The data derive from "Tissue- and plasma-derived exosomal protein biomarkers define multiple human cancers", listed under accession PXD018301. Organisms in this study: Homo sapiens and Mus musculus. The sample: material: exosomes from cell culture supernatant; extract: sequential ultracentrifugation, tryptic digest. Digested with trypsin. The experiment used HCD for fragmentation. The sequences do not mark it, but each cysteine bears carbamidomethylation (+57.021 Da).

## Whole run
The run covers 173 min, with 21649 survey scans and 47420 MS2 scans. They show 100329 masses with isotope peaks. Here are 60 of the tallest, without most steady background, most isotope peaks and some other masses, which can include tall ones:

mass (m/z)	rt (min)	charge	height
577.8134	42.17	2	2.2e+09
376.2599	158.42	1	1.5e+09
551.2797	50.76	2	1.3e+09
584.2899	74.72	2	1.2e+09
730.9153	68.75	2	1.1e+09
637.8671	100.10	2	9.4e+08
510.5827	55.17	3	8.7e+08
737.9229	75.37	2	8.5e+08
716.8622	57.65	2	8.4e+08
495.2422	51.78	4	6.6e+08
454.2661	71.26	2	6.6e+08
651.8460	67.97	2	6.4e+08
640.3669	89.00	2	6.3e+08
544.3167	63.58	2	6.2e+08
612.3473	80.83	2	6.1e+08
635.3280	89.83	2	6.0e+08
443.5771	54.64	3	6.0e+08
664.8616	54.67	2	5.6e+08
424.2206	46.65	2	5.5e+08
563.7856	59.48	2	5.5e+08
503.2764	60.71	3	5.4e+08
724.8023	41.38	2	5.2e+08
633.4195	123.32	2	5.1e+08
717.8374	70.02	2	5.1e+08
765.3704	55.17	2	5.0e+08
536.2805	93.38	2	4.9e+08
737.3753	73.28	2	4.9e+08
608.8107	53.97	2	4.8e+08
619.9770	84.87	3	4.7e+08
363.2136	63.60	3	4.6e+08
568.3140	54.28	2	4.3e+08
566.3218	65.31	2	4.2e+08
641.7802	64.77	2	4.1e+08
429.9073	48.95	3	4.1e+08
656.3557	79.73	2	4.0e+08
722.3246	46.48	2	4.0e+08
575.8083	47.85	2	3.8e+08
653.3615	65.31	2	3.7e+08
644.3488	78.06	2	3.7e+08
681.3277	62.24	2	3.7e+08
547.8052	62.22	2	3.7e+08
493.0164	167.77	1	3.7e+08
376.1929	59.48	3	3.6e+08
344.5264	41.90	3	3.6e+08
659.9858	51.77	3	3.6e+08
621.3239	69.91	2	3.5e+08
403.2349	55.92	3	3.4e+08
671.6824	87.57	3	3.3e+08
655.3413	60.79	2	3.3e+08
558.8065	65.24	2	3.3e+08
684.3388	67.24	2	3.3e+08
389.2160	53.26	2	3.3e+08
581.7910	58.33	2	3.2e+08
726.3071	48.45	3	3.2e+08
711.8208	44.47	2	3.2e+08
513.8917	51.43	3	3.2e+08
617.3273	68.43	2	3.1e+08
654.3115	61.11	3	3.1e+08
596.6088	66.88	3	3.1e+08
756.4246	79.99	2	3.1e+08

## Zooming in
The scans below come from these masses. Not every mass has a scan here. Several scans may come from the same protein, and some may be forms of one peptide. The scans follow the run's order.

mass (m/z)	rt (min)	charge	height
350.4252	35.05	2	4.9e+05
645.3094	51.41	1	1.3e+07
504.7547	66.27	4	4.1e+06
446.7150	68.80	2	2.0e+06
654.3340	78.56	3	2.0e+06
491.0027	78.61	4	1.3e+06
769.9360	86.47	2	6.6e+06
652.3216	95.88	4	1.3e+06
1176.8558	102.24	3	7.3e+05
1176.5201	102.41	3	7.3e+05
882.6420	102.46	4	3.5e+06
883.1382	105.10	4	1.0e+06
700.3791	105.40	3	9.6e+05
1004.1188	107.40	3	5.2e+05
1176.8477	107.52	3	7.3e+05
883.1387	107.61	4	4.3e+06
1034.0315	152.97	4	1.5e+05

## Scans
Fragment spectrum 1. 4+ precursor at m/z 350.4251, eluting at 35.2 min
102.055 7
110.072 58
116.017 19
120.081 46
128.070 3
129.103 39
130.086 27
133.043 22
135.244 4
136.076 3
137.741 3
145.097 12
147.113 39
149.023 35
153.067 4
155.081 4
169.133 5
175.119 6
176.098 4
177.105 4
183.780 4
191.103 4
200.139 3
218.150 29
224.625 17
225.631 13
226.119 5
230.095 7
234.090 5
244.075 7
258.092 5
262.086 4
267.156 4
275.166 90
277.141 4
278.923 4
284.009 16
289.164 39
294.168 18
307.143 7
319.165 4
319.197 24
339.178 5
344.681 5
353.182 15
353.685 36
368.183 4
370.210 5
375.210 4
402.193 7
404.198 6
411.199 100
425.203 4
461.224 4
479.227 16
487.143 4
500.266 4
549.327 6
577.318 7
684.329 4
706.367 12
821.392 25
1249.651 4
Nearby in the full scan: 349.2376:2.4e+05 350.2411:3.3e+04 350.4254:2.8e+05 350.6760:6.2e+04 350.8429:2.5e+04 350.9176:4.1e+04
Match: VDYKADEWLMK as its M+1 isotope
Posterior probability: 0.75
Peak annotations: 102.055 -> immonium E, 129.103 -> y1-H2O+, 130.086 -> y1-NH3+, 136.076 -> immonium Y, 147.113 -> y1+, 289.164 -> y4++, 344.681 -> y5-H2O++, 353.685 -> y5++, 402.193 -> y6-H2O++, 411.199 -> y6++, 577.318 -> y4+, 706.367 -> y5+, 821.392 -> y6+

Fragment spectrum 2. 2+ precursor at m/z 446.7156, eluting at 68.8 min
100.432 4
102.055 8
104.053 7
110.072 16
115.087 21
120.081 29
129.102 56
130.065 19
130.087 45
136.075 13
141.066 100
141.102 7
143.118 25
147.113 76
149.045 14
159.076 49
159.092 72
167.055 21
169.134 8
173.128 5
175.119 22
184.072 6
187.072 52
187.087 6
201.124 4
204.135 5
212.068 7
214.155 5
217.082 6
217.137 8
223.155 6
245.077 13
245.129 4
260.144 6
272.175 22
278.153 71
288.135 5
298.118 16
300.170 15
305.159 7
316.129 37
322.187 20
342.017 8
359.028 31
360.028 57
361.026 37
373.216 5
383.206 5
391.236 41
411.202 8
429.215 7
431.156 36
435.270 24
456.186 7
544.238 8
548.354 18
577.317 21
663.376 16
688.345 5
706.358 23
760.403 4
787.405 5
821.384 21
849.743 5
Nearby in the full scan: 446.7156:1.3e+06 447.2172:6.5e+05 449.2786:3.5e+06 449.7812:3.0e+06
Match: ADEWLMK
Posterior probability: 0.99
Peak annotations: 102.055 -> immonium E, 104.053 -> immonium M, 129.102 -> y1-H2O+, 130.087 -> y1-NH3+, 147.113 -> y1+, 159.076 -> a2+, 159.092 -> immonium W, 187.072 -> b2+, 260.144 -> y2-H2O+, 278.153 -> y2+, 391.236 -> y3+, 411.202 -> y6++, 429.215 -> int(EWL), 431.156 -> int(DEW), 544.238 -> int(DEWL), 577.317 -> y4+, 688.345 -> y5-H2O+, 706.358 -> y5+, 821.384 -> y6+

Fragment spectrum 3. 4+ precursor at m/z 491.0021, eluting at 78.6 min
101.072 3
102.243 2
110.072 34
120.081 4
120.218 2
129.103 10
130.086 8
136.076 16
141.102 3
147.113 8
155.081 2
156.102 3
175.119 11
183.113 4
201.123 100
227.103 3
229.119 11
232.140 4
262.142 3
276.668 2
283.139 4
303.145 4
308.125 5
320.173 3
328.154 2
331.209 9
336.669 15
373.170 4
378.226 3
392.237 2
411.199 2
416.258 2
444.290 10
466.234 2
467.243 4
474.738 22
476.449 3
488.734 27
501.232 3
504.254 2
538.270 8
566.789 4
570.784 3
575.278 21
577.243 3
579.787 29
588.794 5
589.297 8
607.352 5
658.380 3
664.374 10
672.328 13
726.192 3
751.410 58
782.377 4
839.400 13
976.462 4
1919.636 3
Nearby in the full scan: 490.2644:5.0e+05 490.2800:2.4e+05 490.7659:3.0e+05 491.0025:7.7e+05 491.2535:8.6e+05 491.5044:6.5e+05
Match: YRFLSN(+0.98)GHVTIPGQQDK
Posterior probability: 0.95
Peak annotations: 101.072 -> immonium Q, 110.072 -> immonium H, 120.081 -> immonium F, 129.103 -> y1-H2O+, 130.086 -> y1-NH3+, 136.076 -> immonium Y, 147.113 -> y1+, 155.081 -> int(PG), 183.113 -> int(LS-H2O), 201.123 -> int(LS), 262.142 -> y2+, 283.139 -> int(PGQ), 303.145 -> b2-NH3+, 320.173 -> b2+, 328.154 -> y6-NH3++, 336.669 -> y6++, 373.170 -> y3-NH3+, 411.199 -> b7-H2O++, 467.243 -> b3+, 488.734 -> b8++, 501.232 -> y4-NH3+, 538.270 -> b9++, 575.278 -> y5+, 579.787 -> b10-H2O++, 588.794 -> b10++, 672.328 -> y6+, 782.377 -> b6+, 839.400 -> b7+, 976.462 -> b8+

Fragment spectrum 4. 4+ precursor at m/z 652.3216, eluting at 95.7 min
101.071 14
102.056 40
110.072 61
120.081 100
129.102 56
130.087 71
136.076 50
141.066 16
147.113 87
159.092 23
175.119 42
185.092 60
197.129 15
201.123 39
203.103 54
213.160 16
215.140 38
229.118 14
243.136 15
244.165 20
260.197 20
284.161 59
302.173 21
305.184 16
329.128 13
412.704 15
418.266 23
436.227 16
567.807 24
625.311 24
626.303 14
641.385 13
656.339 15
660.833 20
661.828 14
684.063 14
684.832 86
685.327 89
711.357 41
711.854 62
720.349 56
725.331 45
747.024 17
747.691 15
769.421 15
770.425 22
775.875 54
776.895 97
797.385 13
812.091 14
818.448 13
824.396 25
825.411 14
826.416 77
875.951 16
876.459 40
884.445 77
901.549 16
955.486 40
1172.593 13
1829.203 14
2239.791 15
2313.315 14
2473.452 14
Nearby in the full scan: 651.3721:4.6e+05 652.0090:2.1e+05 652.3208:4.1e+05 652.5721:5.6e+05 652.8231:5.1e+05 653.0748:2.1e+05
Match: LQRELEDATETADAMNREVSSLK
Posterior probability: 0.90
Peak annotations: 101.071 -> immonium Q, 102.056 -> immonium E, 129.102 -> y1-H2O+, 130.087 -> y1-NH3+, 147.113 -> y1+, 260.197 -> y2+, 567.807 -> y10++, 625.311 -> y11++, 660.833 -> y12++, 711.357 -> y13++, 711.854 -> y13++ isotope, 769.421 -> b6+, 775.875 -> y14++, 884.445 -> b7+, 955.486 -> b8+

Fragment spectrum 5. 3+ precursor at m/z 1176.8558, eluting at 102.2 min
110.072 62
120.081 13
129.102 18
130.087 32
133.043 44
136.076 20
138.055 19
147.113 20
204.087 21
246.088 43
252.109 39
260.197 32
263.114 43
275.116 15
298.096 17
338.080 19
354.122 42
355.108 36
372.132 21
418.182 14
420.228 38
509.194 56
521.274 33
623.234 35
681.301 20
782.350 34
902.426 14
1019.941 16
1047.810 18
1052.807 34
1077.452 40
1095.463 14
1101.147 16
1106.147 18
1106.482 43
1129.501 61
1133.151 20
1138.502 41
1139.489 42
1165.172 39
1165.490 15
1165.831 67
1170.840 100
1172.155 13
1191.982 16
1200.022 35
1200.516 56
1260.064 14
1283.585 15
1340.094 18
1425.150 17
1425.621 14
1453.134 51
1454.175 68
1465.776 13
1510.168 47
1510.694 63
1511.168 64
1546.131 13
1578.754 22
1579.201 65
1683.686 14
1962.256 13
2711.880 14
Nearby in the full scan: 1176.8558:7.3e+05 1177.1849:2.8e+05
Match: NPCHNGGLCEEISQ(+0.98)EVRGDVFPSYTCTCLK
Posterior probability: 0.85
Peak annotations: 110.072 -> immonium H, 120.081 -> immonium F, 129.102 -> y1-H2O+, 130.087 -> y1-NH3+, 133.043 -> immonium C(cam), 136.076 -> immonium Y, 147.113 -> y1+, 252.109 -> int(HN), 260.197 -> y2+, 298.096 -> int(CH), 354.122 -> b3-H2O+, 355.108 -> b3-NH3+, 372.132 -> b3+, 420.228 -> y3+, 509.194 -> b4+, 521.274 -> y4+, 623.234 -> b5+, 681.301 -> y5+, 782.350 -> y6+, 1019.941 -> b18++, 1077.452 -> b19++, 1106.482 -> y28+++, 1129.501 -> y9+, 1170.840 -> parent-H2O+++, 1200.516 -> b21++, 1260.064 -> y21++, 1340.094 -> y22++, 1425.150 -> y24++, 1510.694 -> y26++, 1546.131 -> b27-H2O++, 1579.201 -> y27++

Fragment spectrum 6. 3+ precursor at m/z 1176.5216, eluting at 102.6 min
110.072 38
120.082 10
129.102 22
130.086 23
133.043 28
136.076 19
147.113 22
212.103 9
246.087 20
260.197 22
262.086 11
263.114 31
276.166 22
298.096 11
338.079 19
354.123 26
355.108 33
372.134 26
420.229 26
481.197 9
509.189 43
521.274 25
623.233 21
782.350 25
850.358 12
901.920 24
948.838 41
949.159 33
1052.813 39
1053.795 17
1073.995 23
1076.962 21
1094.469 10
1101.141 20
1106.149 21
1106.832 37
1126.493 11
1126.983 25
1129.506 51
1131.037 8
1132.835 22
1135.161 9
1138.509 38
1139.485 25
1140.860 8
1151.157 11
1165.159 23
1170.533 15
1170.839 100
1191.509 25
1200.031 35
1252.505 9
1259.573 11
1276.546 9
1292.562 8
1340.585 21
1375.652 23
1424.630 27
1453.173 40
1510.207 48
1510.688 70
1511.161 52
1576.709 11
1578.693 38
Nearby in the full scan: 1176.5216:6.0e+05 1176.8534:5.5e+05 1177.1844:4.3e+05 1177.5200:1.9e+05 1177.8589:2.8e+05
Against scan 5, the neutral mass is about 1.00 Da lighter. Shared peaks include scan 5's b4+, b5+, y1+, y2+, y3+, y4+, y6+ and y9+. Shifted by that mass, divided by the ion's charge: scan 5's b19++ to 1076.962, b21++ to 1200.031, y21++ to 1259.573, y24++ to 1424.630, y26++ to 1510.207.
Match: NPCHNGGLCEEISQEVRGDVFPSYTCTCLK
Posterior probability: 0.99
Peak annotations: 110.072 -> immonium H, 120.082 -> immonium F, 129.102 -> y1-H2O+, 130.086 -> y1-NH3+, 133.043 -> immonium C(cam), 136.076 -> immonium Y, 147.113 -> y1+, 212.103 -> b2+, 260.197 -> y2+, 262.086 -> int(TC), 298.096 -> int(CH), 354.123 -> b3-H2O+, 355.108 -> b3-NH3+, 372.134 -> b3+, 420.229 -> y3+, 481.197 -> a4+, 509.189 -> b4+, 521.274 -> y4+, 623.233 -> b5+, 782.350 -> y6+, 850.358 -> b8+, 901.920 -> y15++, 1052.813 -> y27+++, 1073.995 -> y18++, 1076.962 -> b19++, 1106.149 -> y28+++, 1126.493 -> b20++, 1129.506 -> y9+, 1138.509 -> y29+++, 1170.533 -> parent-H2O+++, 1170.839 -> parent-NH3+++, 1191.509 -> b21-NH3++, 1200.031 -> b21++, 1259.573 -> y21++, 1276.546 -> y10+, 1375.652 -> y11+, 1424.630 -> y24++, 1453.173 -> y25++, 1510.207 -> y26++, 1578.693 -> y27++

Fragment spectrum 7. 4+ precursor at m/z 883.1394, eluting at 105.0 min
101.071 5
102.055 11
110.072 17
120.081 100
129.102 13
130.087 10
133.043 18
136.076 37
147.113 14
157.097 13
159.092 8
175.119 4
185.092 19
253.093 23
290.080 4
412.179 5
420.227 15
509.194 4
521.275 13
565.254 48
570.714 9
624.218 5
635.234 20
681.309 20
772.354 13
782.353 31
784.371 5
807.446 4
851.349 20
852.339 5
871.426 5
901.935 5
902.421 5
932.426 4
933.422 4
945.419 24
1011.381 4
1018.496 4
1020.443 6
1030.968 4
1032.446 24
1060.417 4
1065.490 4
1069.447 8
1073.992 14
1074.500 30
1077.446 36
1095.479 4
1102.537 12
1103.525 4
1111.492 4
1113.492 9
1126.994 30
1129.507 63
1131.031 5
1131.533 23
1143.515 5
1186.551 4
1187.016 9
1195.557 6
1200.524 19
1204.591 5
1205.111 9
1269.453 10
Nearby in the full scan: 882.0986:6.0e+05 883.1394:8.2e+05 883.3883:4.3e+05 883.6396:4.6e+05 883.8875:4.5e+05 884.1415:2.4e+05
Match: NPCHN(+0.98)GGLCEEISQEVRGDVFPSYTCTCLK as its M+1 isotope
Posterior probability: 0.85
Peak annotations: 101.071 -> immonium Q, 102.055 -> immonium E, 110.072 -> immonium H, 120.081 -> immonium F, 129.102 -> y1-H2O+, 130.087 -> y1-NH3+, 133.043 -> immonium C(cam), 136.076 -> immonium Y, 147.113 -> y1+, 157.097 -> int(PS-CO), 185.092 -> int(PS), 253.093 -> int(HN(+0.98)), 290.080 -> int(CE), 420.227 -> y3+, 509.194 -> b4+, 521.275 -> y4+, 565.254 -> y9++, 570.714 -> b10++, 624.218 -> b5+, 635.234 -> b11++, 681.309 -> y5+, 782.353 -> y6+, 851.349 -> b8+, 901.935 -> y15++, 945.419 -> y7+, 1011.381 -> b9+, 1032.446 -> y8+, 1065.490 -> y18-NH3++, 1073.992 -> y18++, 1074.500 -> y18++ isotope, 1077.446 -> b19++, 1111.492 -> y9-H2O+, 1126.994 -> b20++, 1129.507 -> y9+, 1186.551 -> y20-NH3++, 1200.524 -> b21++, 1269.453 -> b11+

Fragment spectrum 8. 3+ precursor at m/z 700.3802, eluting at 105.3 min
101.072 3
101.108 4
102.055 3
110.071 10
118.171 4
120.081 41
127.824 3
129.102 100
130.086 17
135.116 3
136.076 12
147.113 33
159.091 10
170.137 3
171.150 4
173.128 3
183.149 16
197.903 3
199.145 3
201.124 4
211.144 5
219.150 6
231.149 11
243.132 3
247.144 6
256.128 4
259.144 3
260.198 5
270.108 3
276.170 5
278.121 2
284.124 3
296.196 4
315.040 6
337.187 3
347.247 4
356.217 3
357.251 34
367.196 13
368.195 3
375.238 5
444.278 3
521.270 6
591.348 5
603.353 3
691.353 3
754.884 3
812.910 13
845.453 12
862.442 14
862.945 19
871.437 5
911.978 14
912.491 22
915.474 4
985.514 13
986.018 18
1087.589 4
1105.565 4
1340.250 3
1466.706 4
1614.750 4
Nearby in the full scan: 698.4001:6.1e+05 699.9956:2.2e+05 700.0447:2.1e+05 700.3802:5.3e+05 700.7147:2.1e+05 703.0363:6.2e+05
Match: KFVVYEVLREDEFSPLK as its M+1 isotope
Posterior probability: 0.90
Peak annotations: 101.108 -> a1+, 102.055 -> immonium E, 120.081 -> immonium F, 129.102 -> y1-H2O+, 130.086 -> y1-NH3+, 136.076 -> immonium Y, 147.113 -> y1+, 171.150 -> int(VV-CO), 183.149 -> int(PL-CO), 199.145 -> int(VV), 211.144 -> int(PL), 219.150 -> int(FV-CO), 247.144 -> int(FV), 259.144 -> b2-NH3+, 260.198 -> y2+, 276.170 -> b2+, 347.247 -> a3+, 357.251 -> y3+, 375.238 -> b3+, 444.278 -> y4+, 591.348 -> y5+, 812.910 -> y13++, 862.442 -> y14++, 862.945 -> y14++ isotope, 871.437 -> b14++, 911.978 -> y15++, 985.514 -> y16++, 986.018 -> y16++ isotope

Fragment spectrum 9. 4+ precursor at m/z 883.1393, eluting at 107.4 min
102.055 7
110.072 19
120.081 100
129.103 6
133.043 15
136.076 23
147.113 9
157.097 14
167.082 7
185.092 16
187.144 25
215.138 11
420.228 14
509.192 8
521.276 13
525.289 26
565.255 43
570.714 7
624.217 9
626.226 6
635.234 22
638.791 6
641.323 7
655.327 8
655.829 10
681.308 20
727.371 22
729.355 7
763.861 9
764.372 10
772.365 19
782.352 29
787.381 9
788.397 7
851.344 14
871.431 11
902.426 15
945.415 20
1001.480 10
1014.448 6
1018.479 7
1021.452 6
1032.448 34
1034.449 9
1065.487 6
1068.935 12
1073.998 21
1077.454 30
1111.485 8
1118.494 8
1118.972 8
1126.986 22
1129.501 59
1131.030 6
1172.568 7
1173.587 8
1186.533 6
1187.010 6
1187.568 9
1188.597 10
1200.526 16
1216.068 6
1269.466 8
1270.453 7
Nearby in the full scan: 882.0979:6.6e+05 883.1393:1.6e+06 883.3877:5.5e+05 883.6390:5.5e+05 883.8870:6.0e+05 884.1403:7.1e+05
Match: NPCHN(+0.98)GGLCEEISQEVRGDVFPSYTCTCLK as its M+1 isotope
Posterior probability: 0.85
Peak annotations: 102.055 -> immonium E, 110.072 -> immonium H, 120.081 -> immonium F, 129.103 -> y1-H2O+, 133.043 -> immonium C(cam), 136.076 -> immonium Y, 147.113 -> y1+, 157.097 -> int(PS-CO), 167.082 -> int(PS-H2O), 185.092 -> int(PS), 420.228 -> y3+, 509.192 -> b4+, 521.276 -> y4+, 565.255 -> y9++, 570.714 -> b10++, 624.217 -> b5+, 626.226 -> b11-H2O++, 635.234 -> b11++, 638.791 -> y10++, 681.308 -> y5+, 782.352 -> y6+, 851.344 -> b8+, 945.415 -> y7+, 1014.448 -> y8-H2O+, 1032.448 -> y8+, 1065.487 -> y18-NH3++, 1068.935 -> b19-NH3++, 1073.998 -> y18++, 1077.454 -> b19++, 1111.485 -> y9-H2O+, 1126.986 -> b20++, 1129.501 -> y9+, 1200.526 -> b21++, 1269.466 -> b11+

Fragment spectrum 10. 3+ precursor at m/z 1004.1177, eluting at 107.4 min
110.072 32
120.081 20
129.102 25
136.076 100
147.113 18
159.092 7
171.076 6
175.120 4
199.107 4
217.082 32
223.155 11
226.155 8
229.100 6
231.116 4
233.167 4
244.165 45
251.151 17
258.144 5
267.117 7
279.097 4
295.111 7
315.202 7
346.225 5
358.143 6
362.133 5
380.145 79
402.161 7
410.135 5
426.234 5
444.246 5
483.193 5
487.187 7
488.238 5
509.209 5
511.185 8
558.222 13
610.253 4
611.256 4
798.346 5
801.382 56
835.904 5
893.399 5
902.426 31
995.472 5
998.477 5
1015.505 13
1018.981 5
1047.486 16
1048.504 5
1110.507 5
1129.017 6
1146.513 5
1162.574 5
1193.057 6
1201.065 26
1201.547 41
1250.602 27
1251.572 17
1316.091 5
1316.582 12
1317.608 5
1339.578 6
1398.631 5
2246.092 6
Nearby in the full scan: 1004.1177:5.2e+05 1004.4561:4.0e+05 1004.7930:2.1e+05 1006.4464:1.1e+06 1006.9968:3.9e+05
Match: TDYMVGSYGPRAEEYEFLTPMEEAPK
Posterior probability: 0.99
Peak annotations: 120.081 -> immonium F, 129.102 -> y1-H2O+, 136.076 -> immonium Y, 147.113 -> y1+, 199.107 -> int(TP), 217.082 -> b2+, 226.155 -> y2-H2O+, 229.100 -> int(PM), 231.116 -> int(MV), 244.165 -> y2+, 267.117 -> int(YM-CO), 279.097 -> int(DY), 295.111 -> int(YM), 315.202 -> y3+, 358.143 -> int(PME), 362.133 -> b3-H2O+, 380.145 -> b3+, 410.135 -> int(DYM), 426.234 -> y4-H2O+, 444.246 -> y4+, 483.193 -> a4+, 487.187 -> int(PMEE), 509.209 -> int(DYMV), 511.185 -> b4+, 558.222 -> int(PMEEA), 610.253 -> b5+, 801.382 -> y7+, 902.426 -> y8+, 998.477 -> y9-NH3+, 1015.505 -> y9+, 1018.981 -> y17++, 1047.486 -> y18++, 1129.017 -> y19++, 1162.574 -> y10+, 1201.065 -> y21++, 1250.602 -> y22++, 1316.091 -> y23++, 1316.582 -> y23++ isotope, 1339.578 -> b23-H2O++

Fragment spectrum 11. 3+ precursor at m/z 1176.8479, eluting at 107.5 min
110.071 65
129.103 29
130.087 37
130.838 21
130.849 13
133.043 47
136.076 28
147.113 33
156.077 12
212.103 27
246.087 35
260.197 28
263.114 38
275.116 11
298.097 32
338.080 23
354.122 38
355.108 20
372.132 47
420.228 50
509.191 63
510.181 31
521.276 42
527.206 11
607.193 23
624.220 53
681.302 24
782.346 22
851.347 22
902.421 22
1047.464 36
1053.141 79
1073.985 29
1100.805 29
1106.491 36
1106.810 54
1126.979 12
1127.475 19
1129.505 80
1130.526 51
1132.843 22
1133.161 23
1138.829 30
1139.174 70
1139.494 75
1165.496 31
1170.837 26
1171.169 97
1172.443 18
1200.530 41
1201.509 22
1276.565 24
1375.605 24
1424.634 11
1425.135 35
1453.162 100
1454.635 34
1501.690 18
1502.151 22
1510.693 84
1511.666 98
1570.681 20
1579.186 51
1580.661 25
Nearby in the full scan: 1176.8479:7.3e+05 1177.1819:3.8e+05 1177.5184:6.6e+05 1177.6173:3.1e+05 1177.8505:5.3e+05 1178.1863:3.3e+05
Same precursor as scan 5, but 5 min later. A modification may sit on another residue here, which would move the fragments between the two sites. Recurring here: that scan's y2+, y3+, y4+, y5+, y6+, y9+, y26++ and y27++.
Match: NPCHN(+0.98)GGLCEEISQEVRGDVFPSYTCTCLK
Posterior probability: 0.98
Peak annotations: 110.071 -> immonium H, 129.103 -> y1-H2O+, 130.087 -> y1-NH3+, 133.043 -> immonium C(cam), 136.076 -> immonium Y, 147.113 -> y1+, 212.103 -> b2+, 260.197 -> y2+, 298.097 -> int(CH), 354.122 -> b3-H2O+, 355.108 -> b3-NH3+, 372.132 -> b3+, 420.228 -> y3+, 509.191 -> b4+, 521.276 -> y4+, 607.193 -> b5-NH3+, 624.220 -> b5+, 681.302 -> y5+, 782.346 -> y6+, 851.347 -> b8+, 1053.141 -> y27+++, 1073.985 -> y18++, 1126.979 -> b20++, 1127.475 -> b20++ isotope, 1129.505 -> y9+, 1130.526 -> y19++, 1138.829 -> y29+++, 1139.174 -> y29+++ isotope, 1170.837 -> parent-H2O+++, 1171.169 -> parent-NH3+++, 1200.530 -> b21++, 1276.565 -> y10+, 1424.634 -> b25++, 1425.135 -> b25++ isotope, 1453.162 -> y25++, 1501.690 -> y26-H2O++, 1502.151 -> y26-NH3++, 1510.693 -> y26++, 1570.681 -> y27-NH3++, 1579.186 -> y27++

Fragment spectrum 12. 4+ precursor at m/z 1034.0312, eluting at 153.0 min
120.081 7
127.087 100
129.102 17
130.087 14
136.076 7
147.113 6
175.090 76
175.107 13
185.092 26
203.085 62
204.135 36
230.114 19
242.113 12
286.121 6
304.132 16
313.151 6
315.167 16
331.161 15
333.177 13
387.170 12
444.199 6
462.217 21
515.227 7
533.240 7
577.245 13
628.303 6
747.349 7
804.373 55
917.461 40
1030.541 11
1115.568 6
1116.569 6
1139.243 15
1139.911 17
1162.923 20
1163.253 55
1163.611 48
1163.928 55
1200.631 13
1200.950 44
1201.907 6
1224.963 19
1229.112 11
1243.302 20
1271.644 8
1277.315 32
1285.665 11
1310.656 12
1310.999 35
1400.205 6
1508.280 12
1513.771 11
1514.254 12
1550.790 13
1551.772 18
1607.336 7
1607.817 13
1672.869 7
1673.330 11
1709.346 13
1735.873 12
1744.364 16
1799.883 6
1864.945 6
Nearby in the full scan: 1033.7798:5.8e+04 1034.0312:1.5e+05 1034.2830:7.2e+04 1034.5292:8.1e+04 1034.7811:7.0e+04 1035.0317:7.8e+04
Match: AMTTGAIAAMLSTILYSRRFFPYYVYNIIGGLDEEGK as its M+1 isotope
Posterior probability: 0.99
Peak annotations: 120.081 -> immonium F, 129.102 -> y1-H2O+, 130.087 -> y1-NH3+, 136.076 -> immonium Y, 147.113 -> y1+, 175.090 -> a2+, 203.085 -> b2+, 204.135 -> y2+, 230.114 -> int(TGA), 286.121 -> b3-H2O+, 304.132 -> b3+, 315.167 -> y3-H2O+, 331.161 -> int(TTGA), 333.177 -> y3+, 387.170 -> b4-H2O+, 444.199 -> b5-H2O+, 462.217 -> y4+, 515.227 -> b6-H2O+, 533.240 -> b6+, 577.245 -> y5+, 628.303 -> b7-H2O+, 747.349 -> y7+, 804.373 -> y8+, 917.461 -> y9+, 1030.541 -> y10+, 1115.568 -> y28+++, 1139.243 -> y29+++, 1162.923 -> y30+++, 1163.253 -> y30+++ isotope, 1200.631 -> b22++, 1243.302 -> y33+++, 1310.656 -> y35+++, 1310.999 -> y35+++ isotope, 1400.205 -> y23++, 1550.790 -> y26++, 1551.772 -> b27++, 1607.336 -> y27++, 1672.869 -> y28++

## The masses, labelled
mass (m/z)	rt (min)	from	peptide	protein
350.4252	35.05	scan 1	VDYKADEWLMK as its M+1 isotope (uncertain)	MYH9 (or a close relative), if the peptide is right
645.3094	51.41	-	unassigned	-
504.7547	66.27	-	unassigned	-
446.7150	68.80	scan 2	ADEWLMK	MYH9 (or a close relative)
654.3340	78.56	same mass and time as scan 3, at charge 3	YRFLSN(+0.98)GHVTIPGQQDK	MYH9
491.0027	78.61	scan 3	YRFLSN(+0.98)GHVTIPGQQDK	MYH9
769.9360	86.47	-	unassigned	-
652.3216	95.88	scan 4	LQRELEDATETADAMNREVSSLK	MYH9
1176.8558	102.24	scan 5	NPCHNGGLCEEISQ(+0.98)EVRGDVFPSYTCTCLK	MFGE8
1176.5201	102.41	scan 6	NPCHNGGLCEEISQEVRGDVFPSYTCTCLK	MFGE8
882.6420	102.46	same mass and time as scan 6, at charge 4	NPCHNGGLCEEISQEVRGDVFPSYTCTCLK	MFGE8
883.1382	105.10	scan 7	NPCHN(+0.98)GGLCEEISQEVRGDVFPSYTCTCLK as its M+1 isotope	MFGE8
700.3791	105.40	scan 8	KFVVYEVLREDEFSPLK as its M+1 isotope	-
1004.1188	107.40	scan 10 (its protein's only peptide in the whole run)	TDYMVGSYGPRAEEYEFLTPMEEAPK	Arhgdia (rests on one peptide)
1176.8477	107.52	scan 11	NPCHN(+0.98)GGLCEEISQEVRGDVFPSYTCTCLK	MFGE8
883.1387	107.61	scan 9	NPCHN(+0.98)GGLCEEISQEVRGDVFPSYTCTCLK as its M+1 isotope	MFGE8
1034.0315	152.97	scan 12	AMTTGAIAAMLSTILYSRRFFPYYVYNIIGGLDEEGK as its M+1 isotope	PSMB1

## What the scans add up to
- Scans 2, 3 and 4: 3 peptides of Myosin-9 (MYH9, P35579). These scans cover residues 300-316, 581-587 and 1896-1918 of its 1960 residues. 1 of the peptides could also come from a close relative. Scan 1 may belong here too.